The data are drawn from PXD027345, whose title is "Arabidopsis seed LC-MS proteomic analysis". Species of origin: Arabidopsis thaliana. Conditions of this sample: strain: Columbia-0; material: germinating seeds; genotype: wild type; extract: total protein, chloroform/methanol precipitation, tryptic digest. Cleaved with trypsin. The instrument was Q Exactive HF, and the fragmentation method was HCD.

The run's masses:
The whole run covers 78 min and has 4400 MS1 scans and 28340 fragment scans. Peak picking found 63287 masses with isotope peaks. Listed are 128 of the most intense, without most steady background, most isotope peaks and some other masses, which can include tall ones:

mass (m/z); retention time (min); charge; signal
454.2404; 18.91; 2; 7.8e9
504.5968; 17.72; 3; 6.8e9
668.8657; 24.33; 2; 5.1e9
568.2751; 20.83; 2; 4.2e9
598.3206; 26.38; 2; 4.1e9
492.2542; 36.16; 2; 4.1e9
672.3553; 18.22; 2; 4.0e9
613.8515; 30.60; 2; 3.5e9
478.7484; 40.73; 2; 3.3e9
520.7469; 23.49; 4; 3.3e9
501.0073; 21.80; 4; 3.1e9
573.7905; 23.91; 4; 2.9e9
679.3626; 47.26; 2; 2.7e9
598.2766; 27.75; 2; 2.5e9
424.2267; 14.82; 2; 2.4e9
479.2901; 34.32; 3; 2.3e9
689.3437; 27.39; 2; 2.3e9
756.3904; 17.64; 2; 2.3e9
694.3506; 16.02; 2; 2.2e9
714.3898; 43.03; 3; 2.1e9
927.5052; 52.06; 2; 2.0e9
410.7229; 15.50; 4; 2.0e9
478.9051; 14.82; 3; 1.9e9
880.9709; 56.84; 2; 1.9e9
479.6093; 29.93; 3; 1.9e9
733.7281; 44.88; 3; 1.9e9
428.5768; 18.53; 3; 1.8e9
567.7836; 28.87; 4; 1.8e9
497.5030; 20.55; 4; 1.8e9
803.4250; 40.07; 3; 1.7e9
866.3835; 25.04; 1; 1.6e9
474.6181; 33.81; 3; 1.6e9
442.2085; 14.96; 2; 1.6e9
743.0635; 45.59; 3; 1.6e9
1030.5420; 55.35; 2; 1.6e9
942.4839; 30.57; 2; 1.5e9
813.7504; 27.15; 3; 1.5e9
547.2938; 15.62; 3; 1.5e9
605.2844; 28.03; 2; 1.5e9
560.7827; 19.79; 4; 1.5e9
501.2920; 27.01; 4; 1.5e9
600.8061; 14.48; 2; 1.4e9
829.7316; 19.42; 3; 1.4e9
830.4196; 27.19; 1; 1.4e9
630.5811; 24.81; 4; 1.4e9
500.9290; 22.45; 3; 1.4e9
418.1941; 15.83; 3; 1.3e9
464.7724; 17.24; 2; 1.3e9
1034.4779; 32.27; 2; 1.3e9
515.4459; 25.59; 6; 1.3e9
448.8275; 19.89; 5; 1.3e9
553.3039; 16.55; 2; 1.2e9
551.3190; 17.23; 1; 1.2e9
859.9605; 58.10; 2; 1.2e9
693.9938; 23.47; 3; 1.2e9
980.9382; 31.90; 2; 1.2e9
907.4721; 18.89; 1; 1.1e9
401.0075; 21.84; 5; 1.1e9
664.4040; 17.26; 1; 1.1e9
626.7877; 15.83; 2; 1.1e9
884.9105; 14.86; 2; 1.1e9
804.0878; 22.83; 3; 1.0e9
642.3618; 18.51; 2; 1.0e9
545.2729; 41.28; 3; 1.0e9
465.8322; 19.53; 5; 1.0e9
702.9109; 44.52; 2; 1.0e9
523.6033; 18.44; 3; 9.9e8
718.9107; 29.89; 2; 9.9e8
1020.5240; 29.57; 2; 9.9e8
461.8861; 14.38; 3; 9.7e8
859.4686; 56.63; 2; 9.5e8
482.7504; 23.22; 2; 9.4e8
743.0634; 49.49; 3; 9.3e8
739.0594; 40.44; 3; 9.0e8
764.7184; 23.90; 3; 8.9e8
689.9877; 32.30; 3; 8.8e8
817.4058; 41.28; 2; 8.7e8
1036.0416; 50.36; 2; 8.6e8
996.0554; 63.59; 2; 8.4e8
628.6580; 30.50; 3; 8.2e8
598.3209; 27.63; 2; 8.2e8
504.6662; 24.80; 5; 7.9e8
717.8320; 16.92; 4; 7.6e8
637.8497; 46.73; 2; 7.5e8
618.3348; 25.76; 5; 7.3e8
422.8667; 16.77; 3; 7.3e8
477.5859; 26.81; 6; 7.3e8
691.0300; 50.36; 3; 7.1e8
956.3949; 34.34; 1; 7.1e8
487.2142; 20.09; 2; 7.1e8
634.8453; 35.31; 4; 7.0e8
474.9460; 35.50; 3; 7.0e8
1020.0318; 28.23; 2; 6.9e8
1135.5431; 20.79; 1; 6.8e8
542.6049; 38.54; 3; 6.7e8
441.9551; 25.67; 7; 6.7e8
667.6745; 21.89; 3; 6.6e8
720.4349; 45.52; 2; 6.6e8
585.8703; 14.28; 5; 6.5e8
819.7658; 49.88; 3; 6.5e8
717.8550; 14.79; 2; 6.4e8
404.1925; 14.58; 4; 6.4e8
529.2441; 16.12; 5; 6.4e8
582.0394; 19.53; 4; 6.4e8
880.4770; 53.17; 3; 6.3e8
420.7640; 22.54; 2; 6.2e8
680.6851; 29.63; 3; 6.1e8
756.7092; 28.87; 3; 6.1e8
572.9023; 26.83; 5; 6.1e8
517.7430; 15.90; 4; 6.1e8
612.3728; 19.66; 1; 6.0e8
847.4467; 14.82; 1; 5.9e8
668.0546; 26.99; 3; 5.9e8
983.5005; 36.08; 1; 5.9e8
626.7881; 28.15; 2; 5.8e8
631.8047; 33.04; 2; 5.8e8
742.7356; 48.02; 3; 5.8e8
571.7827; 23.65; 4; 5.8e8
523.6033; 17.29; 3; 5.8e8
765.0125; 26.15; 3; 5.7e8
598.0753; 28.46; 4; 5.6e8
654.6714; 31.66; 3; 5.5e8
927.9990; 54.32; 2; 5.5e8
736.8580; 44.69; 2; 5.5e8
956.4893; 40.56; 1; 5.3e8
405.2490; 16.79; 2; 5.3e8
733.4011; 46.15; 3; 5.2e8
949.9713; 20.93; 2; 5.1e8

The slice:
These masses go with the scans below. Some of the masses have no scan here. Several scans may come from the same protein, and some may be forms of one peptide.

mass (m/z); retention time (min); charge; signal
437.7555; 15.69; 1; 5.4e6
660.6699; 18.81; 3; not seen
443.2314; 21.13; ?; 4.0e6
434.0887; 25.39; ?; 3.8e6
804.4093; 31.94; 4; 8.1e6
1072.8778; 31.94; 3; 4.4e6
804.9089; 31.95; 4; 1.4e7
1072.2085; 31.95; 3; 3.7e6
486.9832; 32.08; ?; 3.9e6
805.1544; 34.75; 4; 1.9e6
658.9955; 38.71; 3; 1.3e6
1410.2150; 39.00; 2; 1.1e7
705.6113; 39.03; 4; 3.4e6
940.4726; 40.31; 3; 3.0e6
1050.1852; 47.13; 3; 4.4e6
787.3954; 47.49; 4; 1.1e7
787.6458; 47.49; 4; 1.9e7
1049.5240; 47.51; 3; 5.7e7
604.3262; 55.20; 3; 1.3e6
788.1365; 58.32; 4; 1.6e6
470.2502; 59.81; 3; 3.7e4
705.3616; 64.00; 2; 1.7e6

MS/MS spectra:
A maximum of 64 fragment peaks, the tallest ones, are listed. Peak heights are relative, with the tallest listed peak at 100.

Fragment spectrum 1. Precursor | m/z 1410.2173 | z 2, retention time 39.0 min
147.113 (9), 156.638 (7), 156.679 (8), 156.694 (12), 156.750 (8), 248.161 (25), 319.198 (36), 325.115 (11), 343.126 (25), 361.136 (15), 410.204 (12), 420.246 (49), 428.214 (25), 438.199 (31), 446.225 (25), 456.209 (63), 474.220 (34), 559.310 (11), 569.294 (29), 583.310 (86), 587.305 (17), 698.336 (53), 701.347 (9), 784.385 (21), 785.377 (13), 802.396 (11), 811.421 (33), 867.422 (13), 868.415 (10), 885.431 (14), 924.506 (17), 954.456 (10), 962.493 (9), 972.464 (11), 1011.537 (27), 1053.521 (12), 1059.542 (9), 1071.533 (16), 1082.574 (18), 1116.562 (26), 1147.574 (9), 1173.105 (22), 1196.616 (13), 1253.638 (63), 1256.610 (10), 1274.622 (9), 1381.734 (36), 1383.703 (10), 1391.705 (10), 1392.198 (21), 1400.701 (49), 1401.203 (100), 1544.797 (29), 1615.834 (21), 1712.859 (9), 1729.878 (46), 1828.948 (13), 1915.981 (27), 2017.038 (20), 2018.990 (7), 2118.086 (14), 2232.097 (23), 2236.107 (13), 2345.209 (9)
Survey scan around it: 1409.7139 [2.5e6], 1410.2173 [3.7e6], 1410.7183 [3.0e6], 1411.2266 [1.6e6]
Annotation: 147.11 y1, 248.16 y2, 319.20 y3, 343.13 b4-H2O, 361.14 b4, 420.25 y4, 446.23 a5, 456.21 b5-H2O, 474.22 b5, 559.31 a6, 569.29 b6-H2O, 583.31 y5, 587.31 b6, 698.34 y6, 701.35 b7, 784.39 b8-H2O, 802.40 b8, 811.42 y7, 885.43 b9-H2O, 924.51 y8, 972.46 b10-H2O, 1011.54 y9, 1059.54 y20^2+, 1071.53 b11-H2O, 1082.57 y10, 1116.56 y21^2+, 1173.11 y22^2+, 1196.62 y11, 1253.64 y12, 1256.61 b13-H2O, 1274.62 b13, 1381.73 y13, 1400.70 prec-H2O^2+, 1401.20 prec-NH3^2+, 1544.80 y14, 1615.83 y15, 1712.86 y16-NH3, 1729.88 y16, 1828.95 y17, 1915.98 y18, 2017.04 y19, 2118.09 y20, 2236.11 b22, 2345.21 y22
Peptide candidates:
- EGSSIINTTSVNAYKGNASLLDYTATK with an M+1 precursor, very high
Protein: NADPH-dependent aldehyde reductase 1, chloroplastic (ChlADR1, Q9FZ42)

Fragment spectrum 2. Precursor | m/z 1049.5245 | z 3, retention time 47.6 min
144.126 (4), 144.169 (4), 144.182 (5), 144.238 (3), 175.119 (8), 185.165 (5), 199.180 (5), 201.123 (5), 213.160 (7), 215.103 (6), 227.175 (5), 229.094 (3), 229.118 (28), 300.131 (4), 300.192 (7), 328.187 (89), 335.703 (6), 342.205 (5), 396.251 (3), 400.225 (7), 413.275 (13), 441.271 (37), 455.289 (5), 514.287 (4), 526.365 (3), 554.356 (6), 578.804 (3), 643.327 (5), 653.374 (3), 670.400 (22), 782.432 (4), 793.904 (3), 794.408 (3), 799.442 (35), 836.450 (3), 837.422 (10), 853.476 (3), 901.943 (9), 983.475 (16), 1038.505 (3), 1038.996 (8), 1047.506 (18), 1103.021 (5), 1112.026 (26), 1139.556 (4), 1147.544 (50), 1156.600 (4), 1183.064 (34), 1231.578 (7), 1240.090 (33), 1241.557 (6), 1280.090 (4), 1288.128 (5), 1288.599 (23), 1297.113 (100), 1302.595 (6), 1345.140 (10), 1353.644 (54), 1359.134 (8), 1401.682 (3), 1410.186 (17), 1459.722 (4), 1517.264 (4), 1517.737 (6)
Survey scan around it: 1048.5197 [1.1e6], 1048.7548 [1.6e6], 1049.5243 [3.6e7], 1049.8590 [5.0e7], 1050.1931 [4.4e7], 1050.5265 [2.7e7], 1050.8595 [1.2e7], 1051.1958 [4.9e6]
Annotation: 175.12 y1, 185.17 internal VL-CO, 199.18 internal LI-CO, 201.12 a2, 213.16 internal VL, 215.10 internal DV, 227.18 internal LI, 229.09 internal NN, 229.12 b2, 300.13 internal NNA, 300.19 a3, 328.19 b3, 335.70 y5^2+, 400.23 y6^2+, 413.28 a4, 441.27 b4, 514.29 y8^2+, 554.36 b5, 578.80 y9^2+, 643.33 y10^2+, 653.37 y5-NH3, 670.40 y5, 793.90 y13^2+, 794.41 y13^2+ iso1, 799.44 y6, 836.45 b8-NH3, 837.42 y14^2+, 853.48 b8, 901.94 y15^2+, 983.48 y16^2+, 1038.51 y17-H2O^2+, 1039.00 y17-NH3^2+, 1047.51 y17^2+, 1103.02 y18-H2O^2+, 1112.03 y18^2+, 1147.54 y19^2+, 1156.60 y9, 1183.06 y20^2+, 1231.58 y21-NH3^2+, 1240.09 y21^2+, 1288.60 y22-NH3^2+, 1297.11 y22^2+, 1345.14 y23-NH3^2+, 1353.64 y23^2+, 1401.68 y24-NH3^2+, 1410.19 y24^2+, 1459.72 y25^2+
Peptide candidates:
- IDVLINNAAEQYESSTIEEIDEPRLER, very high
Protein: NADPH-dependent aldehyde reductase 1, chloroplastic (ChlADR1, Q9FZ42)

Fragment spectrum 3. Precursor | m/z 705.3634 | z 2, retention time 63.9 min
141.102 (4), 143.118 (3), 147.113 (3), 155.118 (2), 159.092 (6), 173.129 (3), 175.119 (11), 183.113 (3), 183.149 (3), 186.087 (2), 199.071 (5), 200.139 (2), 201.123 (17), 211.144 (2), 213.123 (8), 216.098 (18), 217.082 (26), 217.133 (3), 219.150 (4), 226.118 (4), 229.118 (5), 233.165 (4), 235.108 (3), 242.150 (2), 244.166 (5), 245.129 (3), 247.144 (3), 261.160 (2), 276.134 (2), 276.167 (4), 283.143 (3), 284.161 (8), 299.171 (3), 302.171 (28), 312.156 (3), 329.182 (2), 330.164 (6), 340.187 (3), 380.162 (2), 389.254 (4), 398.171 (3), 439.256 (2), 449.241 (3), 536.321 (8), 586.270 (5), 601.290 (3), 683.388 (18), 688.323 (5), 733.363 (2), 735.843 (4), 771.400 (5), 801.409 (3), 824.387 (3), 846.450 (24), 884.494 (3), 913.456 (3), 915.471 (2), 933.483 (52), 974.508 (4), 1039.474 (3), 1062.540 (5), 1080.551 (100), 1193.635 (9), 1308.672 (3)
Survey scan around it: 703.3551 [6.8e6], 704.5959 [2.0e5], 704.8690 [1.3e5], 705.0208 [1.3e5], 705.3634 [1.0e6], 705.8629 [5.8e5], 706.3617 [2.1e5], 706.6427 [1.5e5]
Annotation: 175.12 y1, 199.07 b2-H2O, 201.12 internal N(deam)I-CO, 217.08 b2, 229.12 internal N(deam)I, 233.17 internal IF-CO, 235.11 internal FS, 261.16 internal IF, 276.17 y2, 302.17 a3, 312.16 b3-H2O, 330.16 b3, 380.16 internal FSY-H2O, 389.25 y3, 398.17 internal FSY, 536.32 y4, 683.39 y5, 846.45 y6, 915.47 y7-H2O, 933.48 y7, 1062.54 y8-H2O, 1080.55 y8, 1193.64 y9, 1308.67 y10
Peptide candidates:
- TN(deam)IFSYFFLTR, high
Protein: NADPH-dependent aldehyde reductase 1, chloroplastic (ChlADR1, Q9FZ42)

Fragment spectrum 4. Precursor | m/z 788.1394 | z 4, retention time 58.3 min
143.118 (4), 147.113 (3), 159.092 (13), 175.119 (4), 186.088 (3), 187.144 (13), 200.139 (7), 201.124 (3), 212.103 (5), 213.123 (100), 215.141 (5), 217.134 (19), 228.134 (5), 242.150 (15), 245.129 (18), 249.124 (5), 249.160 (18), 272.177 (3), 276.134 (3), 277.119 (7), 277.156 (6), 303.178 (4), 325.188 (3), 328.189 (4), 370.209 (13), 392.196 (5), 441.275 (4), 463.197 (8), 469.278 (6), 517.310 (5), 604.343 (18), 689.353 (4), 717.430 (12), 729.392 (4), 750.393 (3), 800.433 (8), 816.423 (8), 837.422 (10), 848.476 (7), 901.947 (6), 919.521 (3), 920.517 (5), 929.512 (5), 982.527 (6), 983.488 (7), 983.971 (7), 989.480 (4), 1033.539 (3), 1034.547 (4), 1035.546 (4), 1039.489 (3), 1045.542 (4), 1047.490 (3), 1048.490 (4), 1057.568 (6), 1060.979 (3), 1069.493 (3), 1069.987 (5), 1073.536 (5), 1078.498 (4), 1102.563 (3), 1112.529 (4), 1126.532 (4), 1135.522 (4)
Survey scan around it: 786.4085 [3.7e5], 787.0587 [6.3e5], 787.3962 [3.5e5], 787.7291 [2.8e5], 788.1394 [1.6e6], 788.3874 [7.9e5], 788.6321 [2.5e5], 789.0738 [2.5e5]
Annotation: 175.12 y1, 201.12 a2, 328.19 b3, 441.28 b4, 750.39 y12^2+, 837.42 y14^2+, 901.95 y15^2+, 983.49 y16^2+, 1035.55 b10-H2O, 1039.49 y17-NH3^2+, 1112.53 y18^2+
Peptide candidates:
- IDVLINNAAEQ(deam)YESSTIEEIDEPRLER with an M+2 precursor, low
- IDVLIN(deam)NAAEQYESSTIEEIDEPRLER with an M+2 precursor, very low
- IDVLINN(deam)AAEQYESSTIEEIDEPRLER with an M+2 precursor, very low
- IDVLINNAAEQYESSTIEEIDEPRLER with an M+3 precursor, very low
Protein: NADPH-dependent aldehyde reductase 1, chloroplastic (ChlADR1, Q9FZ42)

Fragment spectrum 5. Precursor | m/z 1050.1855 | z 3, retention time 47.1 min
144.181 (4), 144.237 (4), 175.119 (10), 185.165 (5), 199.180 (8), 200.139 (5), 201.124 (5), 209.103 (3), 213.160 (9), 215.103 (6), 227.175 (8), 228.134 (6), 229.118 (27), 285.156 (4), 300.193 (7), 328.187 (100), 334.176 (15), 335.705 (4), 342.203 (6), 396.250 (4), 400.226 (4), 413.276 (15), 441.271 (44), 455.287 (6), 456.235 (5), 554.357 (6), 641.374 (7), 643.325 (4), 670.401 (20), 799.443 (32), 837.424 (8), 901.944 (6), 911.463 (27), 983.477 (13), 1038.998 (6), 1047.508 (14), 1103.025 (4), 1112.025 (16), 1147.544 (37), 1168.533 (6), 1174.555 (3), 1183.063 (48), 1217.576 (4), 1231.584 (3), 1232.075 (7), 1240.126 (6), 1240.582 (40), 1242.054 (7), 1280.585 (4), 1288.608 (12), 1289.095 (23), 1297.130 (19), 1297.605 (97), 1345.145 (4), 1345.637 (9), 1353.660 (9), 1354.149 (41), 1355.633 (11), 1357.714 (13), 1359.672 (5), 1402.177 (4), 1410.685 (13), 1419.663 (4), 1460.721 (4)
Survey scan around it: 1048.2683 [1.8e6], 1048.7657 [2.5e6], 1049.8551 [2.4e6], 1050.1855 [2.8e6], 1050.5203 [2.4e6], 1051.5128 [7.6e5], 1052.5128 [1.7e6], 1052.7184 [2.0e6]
Annotation: 175.12 y1, 185.17 internal VL-CO, 199.18 internal LI-CO, 200.14 internal IN-CO, 201.12 a2, 213.16 internal VL, 215.10 internal DV, 227.18 internal LI, 228.13 internal IN, 229.12 b2, 300.19 a3, 328.19 b3, 335.71 y5^2+, 400.23 y6^2+, 413.28 a4, 441.27 b4, 554.36 b5, 643.33 y10^2+, 670.40 y5, 799.44 y6, 837.42 y14^2+, 901.94 y15^2+, 983.48 y16^2+, 1039.00 y17-NH3^2+, 1047.51 y17^2+, 1103.03 y18-H2O^2+, 1112.03 y18^2+, 1147.54 y19^2+, 1174.56 y20-NH3^2+, 1183.06 y20^2+, 1232.08 y21-NH3^2+, 1240.58 y21^2+, 1289.10 y22-NH3^2+, 1297.61 y22^2+, 1345.15 y23-H2O^2+, 1345.64 y23-H2O^2+ iso1, 1354.15 y23^2+, 1402.18 y24-NH3^2+, 1410.69 y24^2+
Peptide candidates:
- IDVLINN(deam)AAEQYESSTIEEIDEPRLER with an M+1 precursor, high
Protein: NADPH-dependent aldehyde reductase 1, chloroplastic (ChlADR1, Q9FZ42)

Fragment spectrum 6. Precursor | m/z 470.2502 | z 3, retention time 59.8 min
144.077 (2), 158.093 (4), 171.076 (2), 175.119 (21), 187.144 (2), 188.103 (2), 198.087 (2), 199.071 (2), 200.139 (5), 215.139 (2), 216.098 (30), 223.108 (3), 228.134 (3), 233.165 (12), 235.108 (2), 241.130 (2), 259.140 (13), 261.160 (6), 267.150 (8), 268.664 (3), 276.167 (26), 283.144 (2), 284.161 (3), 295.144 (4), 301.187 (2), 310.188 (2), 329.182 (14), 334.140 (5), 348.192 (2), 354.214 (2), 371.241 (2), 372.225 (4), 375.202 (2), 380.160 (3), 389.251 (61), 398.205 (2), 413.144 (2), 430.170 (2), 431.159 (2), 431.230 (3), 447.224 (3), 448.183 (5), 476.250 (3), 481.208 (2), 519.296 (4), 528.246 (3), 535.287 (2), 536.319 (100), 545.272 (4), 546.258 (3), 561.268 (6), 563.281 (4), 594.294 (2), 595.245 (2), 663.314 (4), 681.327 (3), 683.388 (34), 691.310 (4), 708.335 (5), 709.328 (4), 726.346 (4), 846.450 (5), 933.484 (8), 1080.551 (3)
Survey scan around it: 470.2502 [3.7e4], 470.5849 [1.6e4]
Relative to scan 3, the neutral mass is about 0.98 Da lighter. Recurring here: scan 3's y1, y2, y3, y4, y5, y6, y7 and y8. Moved by the same mass: that scan's b2 to 216.10, b3 to 329.18.
Annotation: 158.09 y1-NH3, 175.12 y1, 187.14 internal LT-CO, 188.10 a2, 198.09 b2-H2O, 199.07 b2-NH3, 200.14 internal NI-CO, 215.14 internal LT, 216.10 b2, 228.13 internal NI, 233.17 internal IF-CO, 235.11 internal FS, 259.14 y2-NH3, 261.16 internal IF, 267.15 internal FF-CO, 268.66 y4^2+, 276.17 y2, 295.14 internal FF, 301.19 a3, 329.18 b3, 348.19 internal IFS, 371.24 y3-H2O, 372.23 y3-NH3, 375.20 internal NIF, 389.25 y3, 476.25 b4, 519.30 y4-NH3, 535.29 a5, 536.32 y4, 545.27 b5-H2O, 546.26 b5-NH3, 563.28 b5, 683.39 y5, 708.34 b6-H2O, 726.35 b6, 846.45 y6, 933.48 y7, 1080.55 y8
Peptide candidates:
- TNIFSYFFLTR, very high
Protein: NADPH-dependent aldehyde reductase 1, chloroplastic (ChlADR1, Q9FZ42)

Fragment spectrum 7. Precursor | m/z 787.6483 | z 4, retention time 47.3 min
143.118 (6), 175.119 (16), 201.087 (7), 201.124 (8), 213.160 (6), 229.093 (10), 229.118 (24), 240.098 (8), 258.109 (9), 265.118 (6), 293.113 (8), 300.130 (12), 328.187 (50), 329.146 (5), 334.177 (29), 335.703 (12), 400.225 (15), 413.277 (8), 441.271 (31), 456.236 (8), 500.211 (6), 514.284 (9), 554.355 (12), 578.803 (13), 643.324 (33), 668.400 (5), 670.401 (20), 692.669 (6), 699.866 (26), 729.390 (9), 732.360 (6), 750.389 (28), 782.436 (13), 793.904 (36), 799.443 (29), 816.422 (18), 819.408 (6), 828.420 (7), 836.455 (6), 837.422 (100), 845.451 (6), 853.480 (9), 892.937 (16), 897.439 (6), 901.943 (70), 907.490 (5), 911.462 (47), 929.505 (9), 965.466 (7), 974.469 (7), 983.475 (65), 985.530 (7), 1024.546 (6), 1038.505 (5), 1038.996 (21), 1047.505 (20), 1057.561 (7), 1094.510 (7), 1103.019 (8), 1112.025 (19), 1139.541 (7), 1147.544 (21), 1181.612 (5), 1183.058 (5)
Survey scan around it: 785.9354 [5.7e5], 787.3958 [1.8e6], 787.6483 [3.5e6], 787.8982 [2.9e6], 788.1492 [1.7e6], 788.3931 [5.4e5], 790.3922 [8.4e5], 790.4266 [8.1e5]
Annotation: 175.12 y1, 201.09 internal AE, 201.12 a2, 213.16 internal VL, 229.09 internal NN, 229.12 b2, 240.10 internal EQ-H2O, 258.11 internal EQ, 265.12 internal YE-CO, 293.11 internal YE, 300.13 internal NNA, 328.19 b3, 329.15 internal AEQ, 335.70 y5^2+, 400.23 y6^2+, 413.28 a4, 441.27 b4, 514.28 y8^2+, 554.36 b5, 578.80 y9^2+, 643.32 y10^2+, 668.40 b6, 670.40 y5, 699.87 y11^2+, 750.39 y12^2+, 782.44 b7, 793.90 y13^2+, 799.44 y6, 828.42 y14-H2O^2+, 836.46 b8-NH3, 837.42 y14^2+, 853.48 b8, 892.94 y15-H2O^2+, 897.44 y7-NH3, 901.94 y15^2+, 907.49 b9-NH3, 974.47 y16-H2O^2+, 983.48 y16^2+, 1038.51 y17-H2O^2+, 1039.00 y17-NH3^2+, 1047.51 y17^2+, 1103.02 y18-H2O^2+, 1112.03 y18^2+, 1147.54 y19^2+, 1181.61 b11, 1183.06 y20^2+
Peptide candidates:
- IDVLINNAAEQYESSTIEEIDEPRLER with an M+1 precursor, very high
Protein: NADPH-dependent aldehyde reductase 1, chloroplastic (ChlADR1, Q9FZ42)

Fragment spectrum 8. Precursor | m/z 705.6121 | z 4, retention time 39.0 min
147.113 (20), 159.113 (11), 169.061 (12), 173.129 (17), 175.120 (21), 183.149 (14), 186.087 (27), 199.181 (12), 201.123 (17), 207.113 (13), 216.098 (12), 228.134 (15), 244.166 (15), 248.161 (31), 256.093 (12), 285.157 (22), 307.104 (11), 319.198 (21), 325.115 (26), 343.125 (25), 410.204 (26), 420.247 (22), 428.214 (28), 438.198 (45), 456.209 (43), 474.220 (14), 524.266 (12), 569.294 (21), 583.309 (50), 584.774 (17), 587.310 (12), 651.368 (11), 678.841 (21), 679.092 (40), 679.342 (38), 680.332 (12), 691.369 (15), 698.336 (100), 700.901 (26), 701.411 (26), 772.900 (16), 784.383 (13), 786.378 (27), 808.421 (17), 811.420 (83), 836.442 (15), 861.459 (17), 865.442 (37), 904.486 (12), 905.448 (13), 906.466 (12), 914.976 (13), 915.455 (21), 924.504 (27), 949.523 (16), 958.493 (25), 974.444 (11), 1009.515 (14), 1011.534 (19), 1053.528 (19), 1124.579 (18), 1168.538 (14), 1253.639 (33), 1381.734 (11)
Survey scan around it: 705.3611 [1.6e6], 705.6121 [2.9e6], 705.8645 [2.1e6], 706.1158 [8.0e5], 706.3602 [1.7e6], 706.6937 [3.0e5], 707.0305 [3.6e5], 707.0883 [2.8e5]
Annotation: 147.11 y1, 169.06 b2-H2O, 173.13 internal SI-CO, 186.09 internal NA, 201.12 internal SI, 216.10 internal NT, 228.13 internal IN, 248.16 y2, 256.09 b3-H2O, 285.16 internal VNA, 319.20 y3, 343.13 b4-H2O, 420.25 y4, 456.21 b5-H2O, 474.22 b5, 569.29 b6-H2O, 583.31 y5, 680.33 y6-H2O, 691.37 y13^2+, 698.34 y6, 772.90 y14^2+, 784.38 b8-H2O, 808.42 y15^2+, 811.42 y7, 865.44 y16^2+, 906.47 y17-NH3^2+, 914.98 y17^2+, 924.50 y8, 958.49 y18^2+, 1011.53 y9, 1253.64 y12, 1381.73 y13
Peptide candidates:
- EGSSIINTTSVNAYKGNASLLDYTATK with an M+1 precursor, very high
Protein: NADPH-dependent aldehyde reductase 1, chloroplastic (ChlADR1, Q9FZ42)

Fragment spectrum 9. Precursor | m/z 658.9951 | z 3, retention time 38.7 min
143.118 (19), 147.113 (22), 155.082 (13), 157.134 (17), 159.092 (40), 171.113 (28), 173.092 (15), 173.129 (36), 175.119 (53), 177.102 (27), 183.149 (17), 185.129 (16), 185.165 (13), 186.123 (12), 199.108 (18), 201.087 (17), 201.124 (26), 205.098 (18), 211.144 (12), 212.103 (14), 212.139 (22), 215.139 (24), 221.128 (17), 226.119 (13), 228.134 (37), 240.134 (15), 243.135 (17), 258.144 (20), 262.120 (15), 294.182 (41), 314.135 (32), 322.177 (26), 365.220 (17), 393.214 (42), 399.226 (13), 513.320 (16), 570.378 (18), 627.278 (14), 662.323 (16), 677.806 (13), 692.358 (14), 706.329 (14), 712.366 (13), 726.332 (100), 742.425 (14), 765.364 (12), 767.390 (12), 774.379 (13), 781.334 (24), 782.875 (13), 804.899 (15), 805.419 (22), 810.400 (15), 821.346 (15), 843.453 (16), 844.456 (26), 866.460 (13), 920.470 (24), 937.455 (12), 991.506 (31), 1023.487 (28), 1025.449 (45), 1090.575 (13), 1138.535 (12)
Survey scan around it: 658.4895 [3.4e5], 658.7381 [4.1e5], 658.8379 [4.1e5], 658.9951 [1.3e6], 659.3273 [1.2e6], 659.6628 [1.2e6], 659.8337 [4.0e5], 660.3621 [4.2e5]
Annotation: 175.12 y1, 199.11 a2, 314.14 internal PTD, 322.18 b3-H2O, 393.21 b4-H2O, 627.28 y10^2+, 677.81 y11^2+, 706.33 y5, 726.33 y12^2+, 782.88 y13^2+, 821.35 y6, 1025.45 y8, 1138.54 y9
Peptide candidates:
- EPIAIPTDLGFDENC(cam)KR, very high
Protein: NADPH-dependent aldehyde reductase 1, chloroplastic (ChlADR1, Q9FZ42)
Further peaks fit a co-eluting peptide: LNVADIESTISR/2 at m/z 659.36, with 228.13 b2, 692.36 y6, 920.47 y8, 991.51 y9, 1090.58 y10

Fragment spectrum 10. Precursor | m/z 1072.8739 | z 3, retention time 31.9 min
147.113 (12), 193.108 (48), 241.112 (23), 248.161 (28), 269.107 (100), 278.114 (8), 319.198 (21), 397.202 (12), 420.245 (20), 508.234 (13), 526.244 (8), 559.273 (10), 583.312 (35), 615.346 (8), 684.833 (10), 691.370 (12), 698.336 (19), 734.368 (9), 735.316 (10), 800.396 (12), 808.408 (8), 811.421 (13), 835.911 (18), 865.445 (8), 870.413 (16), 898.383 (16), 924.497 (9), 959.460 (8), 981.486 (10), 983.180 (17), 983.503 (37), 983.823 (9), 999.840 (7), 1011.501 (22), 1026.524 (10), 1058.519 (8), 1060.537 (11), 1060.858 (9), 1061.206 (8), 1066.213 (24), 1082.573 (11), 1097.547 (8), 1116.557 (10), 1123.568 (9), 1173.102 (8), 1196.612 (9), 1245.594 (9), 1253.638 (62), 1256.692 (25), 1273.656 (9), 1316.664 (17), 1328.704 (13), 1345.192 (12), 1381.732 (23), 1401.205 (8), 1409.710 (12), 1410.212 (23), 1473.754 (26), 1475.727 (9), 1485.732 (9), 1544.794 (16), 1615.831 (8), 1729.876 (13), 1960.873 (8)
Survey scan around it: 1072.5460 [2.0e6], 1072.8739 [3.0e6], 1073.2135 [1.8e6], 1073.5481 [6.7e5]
Annotation: 147.11 y1, 241.11 a2, 248.16 y2, 269.11 b2, 319.20 y3, 397.20 b3, 420.25 y4, 508.23 b4-H2O, 526.24 b4, 583.31 y5, 684.83 b13-H2O^2+, 691.37 y13^2+, 698.34 y6, 734.37 b14-H2O^2+, 800.40 b15^2+, 811.42 y7, 835.91 b16^2+, 865.45 y16^2+, 870.41 b8, 924.50 y8, 981.49 b18^2+, 983.50 b9, 1026.52 y29^3+, 1058.52 b20-NH3^2+, 1066.21 prec-H2O^3+, 1082.57 y10, 1097.55 b10, 1116.56 y21^2+, 1173.10 y22^2+, 1196.61 y11, 1253.64 y12, 1316.66 b25^2+, 1345.19 y26^2+, 1381.73 y13, 1401.21 y27-NH3^2+, 1409.71 y27^2+, 1410.21 y27^2+ iso1, 1473.75 y28^2+, 1475.73 b28-NH3^2+, 1485.73 b14, 1544.79 y14, 1615.83 y15, 1729.88 y16
Peptide candidates:
- HMKEGSSIINTTSVNAYKGNASLLDYTATK with an M+2 precursor, very high
Protein: NADPH-dependent aldehyde reductase 1, chloroplastic (ChlADR1, Q9FZ42)

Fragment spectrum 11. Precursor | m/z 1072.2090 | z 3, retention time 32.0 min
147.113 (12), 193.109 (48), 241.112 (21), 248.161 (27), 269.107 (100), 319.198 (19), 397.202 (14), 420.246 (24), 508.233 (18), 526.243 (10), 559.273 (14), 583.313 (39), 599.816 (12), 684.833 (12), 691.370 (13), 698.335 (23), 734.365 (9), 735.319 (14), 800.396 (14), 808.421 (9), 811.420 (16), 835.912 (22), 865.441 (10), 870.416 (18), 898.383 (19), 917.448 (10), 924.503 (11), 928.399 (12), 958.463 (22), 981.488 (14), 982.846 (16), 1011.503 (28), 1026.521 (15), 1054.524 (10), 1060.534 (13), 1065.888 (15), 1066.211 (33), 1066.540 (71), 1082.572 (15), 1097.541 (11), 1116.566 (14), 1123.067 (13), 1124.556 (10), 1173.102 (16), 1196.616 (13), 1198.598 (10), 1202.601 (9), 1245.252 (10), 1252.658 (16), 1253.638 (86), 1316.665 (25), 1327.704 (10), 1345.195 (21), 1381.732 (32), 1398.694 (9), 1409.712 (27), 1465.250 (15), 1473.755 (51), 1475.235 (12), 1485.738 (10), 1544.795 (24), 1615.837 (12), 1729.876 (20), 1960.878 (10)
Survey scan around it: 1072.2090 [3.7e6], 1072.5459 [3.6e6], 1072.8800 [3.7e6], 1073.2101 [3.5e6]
Annotation: 147.11 y1, 241.11 a2, 248.16 y2, 269.11 b2, 319.20 y3, 397.20 b3, 420.25 y4, 508.23 b4-H2O, 526.24 b4, 583.31 y5, 684.83 b13-H2O^2+, 691.37 y13^2+, 698.34 y6, 734.37 b14-H2O^2+, 800.40 b15^2+, 808.42 y15^2+, 811.42 y7, 835.91 b16^2+, 865.44 y16^2+, 870.42 b8, 917.45 b17^2+, 924.50 y8, 981.49 b18^2+, 982.85 y28^3+, 1026.52 y29^3+, 1066.21 prec-H2O^3+, 1066.54 prec-NH3^3+, 1082.57 y10, 1097.54 b10, 1116.57 y21^2+, 1173.10 y22^2+, 1196.62 y11, 1198.60 b11, 1202.60 b23^2+, 1253.64 y12, 1316.67 b25^2+, 1345.20 y26^2+, 1381.73 y13, 1409.71 y27^2+, 1465.25 y28-NH3^2+, 1473.76 y28^2+, 1475.24 b28-H2O^2+, 1485.74 b14, 1544.80 y14, 1615.84 y15, 1729.88 y16
Peptide candidates:
- HMKEGSSIINTTSVNAYKGNASLLDYTATK, very high
Protein: NADPH-dependent aldehyde reductase 1, chloroplastic (ChlADR1, Q9FZ42)

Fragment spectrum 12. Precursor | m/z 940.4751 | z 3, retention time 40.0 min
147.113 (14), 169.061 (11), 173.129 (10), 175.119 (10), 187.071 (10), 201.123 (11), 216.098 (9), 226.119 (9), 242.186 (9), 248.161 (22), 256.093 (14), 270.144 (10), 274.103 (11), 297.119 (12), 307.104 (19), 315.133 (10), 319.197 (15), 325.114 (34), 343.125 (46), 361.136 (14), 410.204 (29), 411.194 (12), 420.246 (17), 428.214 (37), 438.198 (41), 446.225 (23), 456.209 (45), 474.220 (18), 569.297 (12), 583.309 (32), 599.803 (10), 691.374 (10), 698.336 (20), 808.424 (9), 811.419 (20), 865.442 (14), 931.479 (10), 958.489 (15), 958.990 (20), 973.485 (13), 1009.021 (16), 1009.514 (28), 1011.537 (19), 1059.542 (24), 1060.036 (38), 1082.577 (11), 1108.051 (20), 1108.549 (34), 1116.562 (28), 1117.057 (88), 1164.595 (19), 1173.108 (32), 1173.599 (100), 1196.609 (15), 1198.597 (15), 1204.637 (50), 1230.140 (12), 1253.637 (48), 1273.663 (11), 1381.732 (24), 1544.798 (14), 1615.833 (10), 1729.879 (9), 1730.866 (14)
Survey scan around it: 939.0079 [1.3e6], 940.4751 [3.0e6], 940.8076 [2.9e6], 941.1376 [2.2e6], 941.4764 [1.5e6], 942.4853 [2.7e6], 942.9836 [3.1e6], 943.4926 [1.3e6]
Compared with scan 11, the neutral mass is about 395.20 Da lighter. Recurring here: that scan's y12, y13, y13^2+, y14, y15, y15^2+, y16 and y16^2+.
Annotation: 147.11 y1, 169.06 b2-H2O, 173.13 internal SI-CO, 187.07 b2, 201.12 internal SI, 248.16 y2, 256.09 b3-H2O, 274.10 b3, 319.20 y3, 343.13 b4-H2O, 361.14 b4, 420.25 y4, 446.23 a5, 456.21 b5-H2O, 474.22 b5, 569.30 b6-H2O, 583.31 y5, 691.37 y13^2+, 698.34 y6, 808.42 y15^2+, 811.42 y7, 865.44 y16^2+, 958.49 y18^2+, 958.99 y18^2+ iso1, 1009.02 y19^2+, 1009.51 y19^2+ iso1, 1011.54 y9, 1059.54 y20^2+, 1060.04 y20^2+ iso1, 1082.58 y10, 1108.05 y21-H2O^2+, 1108.55 y21-NH3^2+, 1117.06 y21^2+, 1164.60 y22-H2O^2+, 1173.60 y22^2+, 1196.61 y11, 1230.14 y23^2+, 1253.64 y12, 1273.66 y24^2+, 1381.73 y13, 1544.80 y14, 1615.83 y15, 1729.88 y16
Peptide candidates:
- EGSSIIN(deam)TTSVNAYKGNASLLDYTATK, high
Protein: NADPH-dependent aldehyde reductase 1, chloroplastic (ChlADR1, Q9FZ42)

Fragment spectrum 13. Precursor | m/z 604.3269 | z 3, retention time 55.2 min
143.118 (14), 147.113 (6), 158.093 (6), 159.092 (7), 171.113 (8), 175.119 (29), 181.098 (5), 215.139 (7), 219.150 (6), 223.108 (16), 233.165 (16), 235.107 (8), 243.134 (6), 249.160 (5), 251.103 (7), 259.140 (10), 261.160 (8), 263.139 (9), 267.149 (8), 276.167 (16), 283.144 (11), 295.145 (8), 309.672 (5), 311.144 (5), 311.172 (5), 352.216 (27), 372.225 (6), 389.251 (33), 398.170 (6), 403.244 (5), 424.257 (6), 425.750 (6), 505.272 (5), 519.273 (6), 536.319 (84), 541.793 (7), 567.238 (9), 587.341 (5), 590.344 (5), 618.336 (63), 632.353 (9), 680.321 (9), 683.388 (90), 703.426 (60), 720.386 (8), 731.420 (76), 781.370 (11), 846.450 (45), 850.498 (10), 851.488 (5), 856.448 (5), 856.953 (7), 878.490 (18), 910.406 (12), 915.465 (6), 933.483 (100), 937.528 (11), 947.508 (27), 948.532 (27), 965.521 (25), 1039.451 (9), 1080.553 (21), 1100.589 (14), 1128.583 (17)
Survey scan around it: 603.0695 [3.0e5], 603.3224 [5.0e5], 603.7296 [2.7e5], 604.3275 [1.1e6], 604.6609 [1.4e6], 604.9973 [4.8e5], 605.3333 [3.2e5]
Relative to scan 6, this peptide measures about 402.23 Da heavier. Recurring here: that scan's y1, y2, y3, y4, y5, y6, y7 and y8. Shifted by that mass: scan 6's b2 to 618.34 (b5 here), b3 to 731.42 (b6 here), b4 to 878.49 (b7 here), b5 to 965.52 (b8 here), b6 to 1128.58 (b9 here).
Annotation: 158.09 y1-NH3, 175.12 y1, 215.14 internal LT, 219.15 a2, 223.11 internal SY-CO, 233.17 internal IF-CO, 235.11 internal FS, 251.10 internal SY, 259.14 y2-NH3, 261.16 internal IF, 267.15 internal FF-CO, 276.17 y2, 295.15 internal FF, 309.67 b5^2+, 372.23 y3-NH3, 389.25 y3, 398.17 internal FSY, 403.24 b3, 536.32 y4, 590.34 a5, 618.34 b5, 683.39 y5, 703.43 a6, 731.42 b6, 846.45 y6, 850.50 a7, 856.45 y13^2+, 856.95 y13^2+ iso1, 878.49 b7, 915.47 y7-H2O, 933.48 y7, 937.53 a8, 947.51 b8-H2O, 965.52 b8, 1080.55 y8, 1100.59 a9, 1128.58 b9
Peptide candidates:
- VFRTNIFSYFFLTR, very high
Protein: NADPH-dependent aldehyde reductase 1, chloroplastic (ChlADR1, Q9FZ42)

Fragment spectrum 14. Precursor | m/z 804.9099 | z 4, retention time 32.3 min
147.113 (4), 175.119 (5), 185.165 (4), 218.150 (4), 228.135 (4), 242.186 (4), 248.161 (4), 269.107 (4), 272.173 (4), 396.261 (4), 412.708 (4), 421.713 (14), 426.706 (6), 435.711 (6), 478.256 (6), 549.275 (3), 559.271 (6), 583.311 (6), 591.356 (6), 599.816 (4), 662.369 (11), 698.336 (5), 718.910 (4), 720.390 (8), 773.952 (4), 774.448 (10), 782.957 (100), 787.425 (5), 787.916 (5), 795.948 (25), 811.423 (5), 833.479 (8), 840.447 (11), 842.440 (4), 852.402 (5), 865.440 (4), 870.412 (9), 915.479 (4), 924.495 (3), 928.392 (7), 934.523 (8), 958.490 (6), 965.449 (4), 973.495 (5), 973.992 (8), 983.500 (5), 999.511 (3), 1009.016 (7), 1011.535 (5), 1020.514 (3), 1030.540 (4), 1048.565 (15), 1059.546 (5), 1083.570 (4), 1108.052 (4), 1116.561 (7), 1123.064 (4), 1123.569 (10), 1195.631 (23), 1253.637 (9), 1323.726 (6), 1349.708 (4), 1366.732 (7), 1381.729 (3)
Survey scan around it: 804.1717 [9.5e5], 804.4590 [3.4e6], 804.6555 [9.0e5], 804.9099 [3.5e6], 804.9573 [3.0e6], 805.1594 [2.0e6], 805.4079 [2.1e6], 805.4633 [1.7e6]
Annotation: 147.11 y1, 248.16 y2, 269.11 b2, 426.71 b8-H2O^2+, 435.71 b8^2+, 549.28 b10^2+, 583.31 y5, 698.34 y6, 811.42 y7, 852.40 b8-H2O, 865.44 y16^2+, 870.41 b8, 958.49 y18^2+, 983.50 b9, 1009.02 y19^2+, 1011.54 y9, 1059.55 y20^2+, 1108.05 y21-NH3^2+, 1116.56 y21^2+, 1253.64 y12, 1381.73 y13
Peptide candidates:
- HMKEGSSIINTTSVNAYKGNASLLDYTATK with an M+2 precursor, very high
Protein: NADPH-dependent aldehyde reductase 1, chloroplastic (ChlADR1, Q9FZ42)

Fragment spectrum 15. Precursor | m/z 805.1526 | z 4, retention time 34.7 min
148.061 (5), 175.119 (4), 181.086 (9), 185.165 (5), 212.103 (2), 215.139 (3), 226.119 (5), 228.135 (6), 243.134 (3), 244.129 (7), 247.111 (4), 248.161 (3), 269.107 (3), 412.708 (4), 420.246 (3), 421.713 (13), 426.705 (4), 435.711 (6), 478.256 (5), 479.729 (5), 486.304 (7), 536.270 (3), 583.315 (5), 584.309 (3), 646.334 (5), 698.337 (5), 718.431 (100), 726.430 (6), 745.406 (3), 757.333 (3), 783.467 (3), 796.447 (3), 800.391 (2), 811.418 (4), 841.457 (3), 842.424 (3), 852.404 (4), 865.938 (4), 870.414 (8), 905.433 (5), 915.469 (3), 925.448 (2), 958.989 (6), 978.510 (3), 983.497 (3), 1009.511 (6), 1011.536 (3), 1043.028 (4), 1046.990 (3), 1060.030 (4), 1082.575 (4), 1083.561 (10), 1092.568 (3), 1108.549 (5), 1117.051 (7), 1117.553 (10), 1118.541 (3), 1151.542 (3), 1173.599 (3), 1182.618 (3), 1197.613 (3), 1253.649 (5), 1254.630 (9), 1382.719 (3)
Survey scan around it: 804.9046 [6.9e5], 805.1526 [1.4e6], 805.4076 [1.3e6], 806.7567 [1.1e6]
Annotation: 248.16 y2, 269.11 b2, 420.25 y4, 426.71 b8-H2O^2+, 435.71 b8^2+, 583.32 y5, 698.34 y6, 757.33 b7, 800.39 b15^2+, 811.42 y7, 842.42 a8, 852.40 b8-H2O, 865.94 y16^2+, 870.41 b8, 915.47 y17^2+, 958.99 y18^2+, 983.50 b9, 1009.51 y19^2+, 1011.54 y9, 1060.03 y20^2+, 1082.58 y10, 1108.55 y21-NH3^2+, 1117.05 y21^2+, 1117.55 y21^2+ iso1, 1173.60 y22^2+, 1197.61 y11, 1254.63 y12, 1382.72 y13
Peptide candidates:
- HMKEGSSIINTTSVNAYKGN(deam)ASLLDYTATK with an M+2 precursor, high
Protein: NADPH-dependent aldehyde reductase 1, chloroplastic (ChlADR1, Q9FZ42)

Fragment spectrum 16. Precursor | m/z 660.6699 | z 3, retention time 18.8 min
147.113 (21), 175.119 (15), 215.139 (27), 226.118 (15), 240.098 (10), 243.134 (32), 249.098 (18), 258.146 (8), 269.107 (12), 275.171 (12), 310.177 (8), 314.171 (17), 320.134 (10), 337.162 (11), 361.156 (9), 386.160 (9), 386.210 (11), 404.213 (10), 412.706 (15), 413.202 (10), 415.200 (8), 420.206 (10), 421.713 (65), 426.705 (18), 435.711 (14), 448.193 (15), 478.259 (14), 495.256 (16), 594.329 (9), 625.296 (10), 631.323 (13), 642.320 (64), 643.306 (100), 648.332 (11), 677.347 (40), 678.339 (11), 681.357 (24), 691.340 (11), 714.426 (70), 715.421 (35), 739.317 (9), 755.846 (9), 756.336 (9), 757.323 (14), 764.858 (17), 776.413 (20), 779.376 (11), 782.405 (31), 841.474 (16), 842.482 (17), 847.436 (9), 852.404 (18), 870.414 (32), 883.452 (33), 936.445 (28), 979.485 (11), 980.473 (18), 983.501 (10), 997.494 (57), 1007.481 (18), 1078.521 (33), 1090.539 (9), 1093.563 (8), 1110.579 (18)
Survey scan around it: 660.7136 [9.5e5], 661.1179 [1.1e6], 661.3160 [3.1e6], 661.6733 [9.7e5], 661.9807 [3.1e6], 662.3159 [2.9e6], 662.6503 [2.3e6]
Against scan 11, this peptide measures about 1234.62 Da lighter. Recurring here: that scan's b2, b8 and y1. Moved by the same mass: scan 11's y14 to 310.18 (y2 here), y16 to 495.26 (y4 here).
Annotation: 147.11 y1, 269.11 b2, 310.18 y2, 426.71 b8-H2O^2+, 435.71 b8^2+, 495.26 y4, 594.33 y5, 681.36 y6, 739.32 b7-H2O, 757.32 b7, 782.41 y7, 847.44 y16-H2O^2+, 852.40 b8-H2O, 870.41 b8, 883.45 y8, 979.49 y9-H2O, 980.47 y9-NH3, 983.50 b9, 997.49 y9, 1093.56 y10-NH3, 1110.58 y10
Peptide candidates:
- HMKEGSSIINTTSVNAYK, very high
Protein: NADPH-dependent aldehyde reductase 1, chloroplastic (ChlADR1, Q9FZ42)

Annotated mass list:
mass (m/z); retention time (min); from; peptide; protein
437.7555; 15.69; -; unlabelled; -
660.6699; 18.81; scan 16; HMKEGSSIINTTSVNAYK; ChlADR1
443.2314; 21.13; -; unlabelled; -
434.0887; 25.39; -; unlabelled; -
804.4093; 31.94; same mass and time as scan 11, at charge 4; HMKEGSSIINTTSVNAYKGNASLLDYTATK; ChlADR1
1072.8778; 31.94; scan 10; HMKEGSSIINTTSVNAYKGNASLLDYTATK with an M+2 precursor; ChlADR1
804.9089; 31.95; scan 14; HMKEGSSIINTTSVNAYKGNASLLDYTATK with an M+2 precursor; ChlADR1
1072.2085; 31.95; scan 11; HMKEGSSIINTTSVNAYKGNASLLDYTATK; ChlADR1
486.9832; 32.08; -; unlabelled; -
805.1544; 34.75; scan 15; HMKEGSSIINTTSVNAYKGN(deam)ASLLDYTATK with an M+2 precursor; ChlADR1
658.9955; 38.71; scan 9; EPIAIPTDLGFDENC(cam)KR; ChlADR1
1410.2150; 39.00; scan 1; EGSSIINTTSVNAYKGNASLLDYTATK with an M+1 precursor; ChlADR1
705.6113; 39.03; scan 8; EGSSIINTTSVNAYKGNASLLDYTATK with an M+1 precursor; ChlADR1
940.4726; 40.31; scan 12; EGSSIIN(deam)TTSVNAYKGNASLLDYTATK; ChlADR1
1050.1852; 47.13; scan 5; IDVLINN(deam)AAEQYESSTIEEIDEPRLER with an M+1 precursor; ChlADR1
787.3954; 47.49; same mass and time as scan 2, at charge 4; IDVLINNAAEQYESSTIEEIDEPRLER; ChlADR1
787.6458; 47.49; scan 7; IDVLINNAAEQYESSTIEEIDEPRLER with an M+1 precursor; ChlADR1
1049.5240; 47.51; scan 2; IDVLINNAAEQYESSTIEEIDEPRLER; ChlADR1
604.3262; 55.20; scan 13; VFRTNIFSYFFLTR; ChlADR1
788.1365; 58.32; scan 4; IDVLINNAAEQ(deam)YESSTIEEIDEPRLER with an M+2 precursor (uncertain); ChlADR1
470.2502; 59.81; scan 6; TNIFSYFFLTR; ChlADR1
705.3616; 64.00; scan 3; TN(deam)IFSYFFLTR; ChlADR1

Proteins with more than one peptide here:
- Scans 1, 2, 3, 4, 5, 6, 7, 8, 9, 10, 11, 12, 13, 14, 15 and 16: 7 peptides of NADPH-dependent aldehyde reductase 1, chloroplastic (ChlADR1, Q9FZ42). These scans cover residues 94-110, 122-162 and 167-196 of its 288 residues.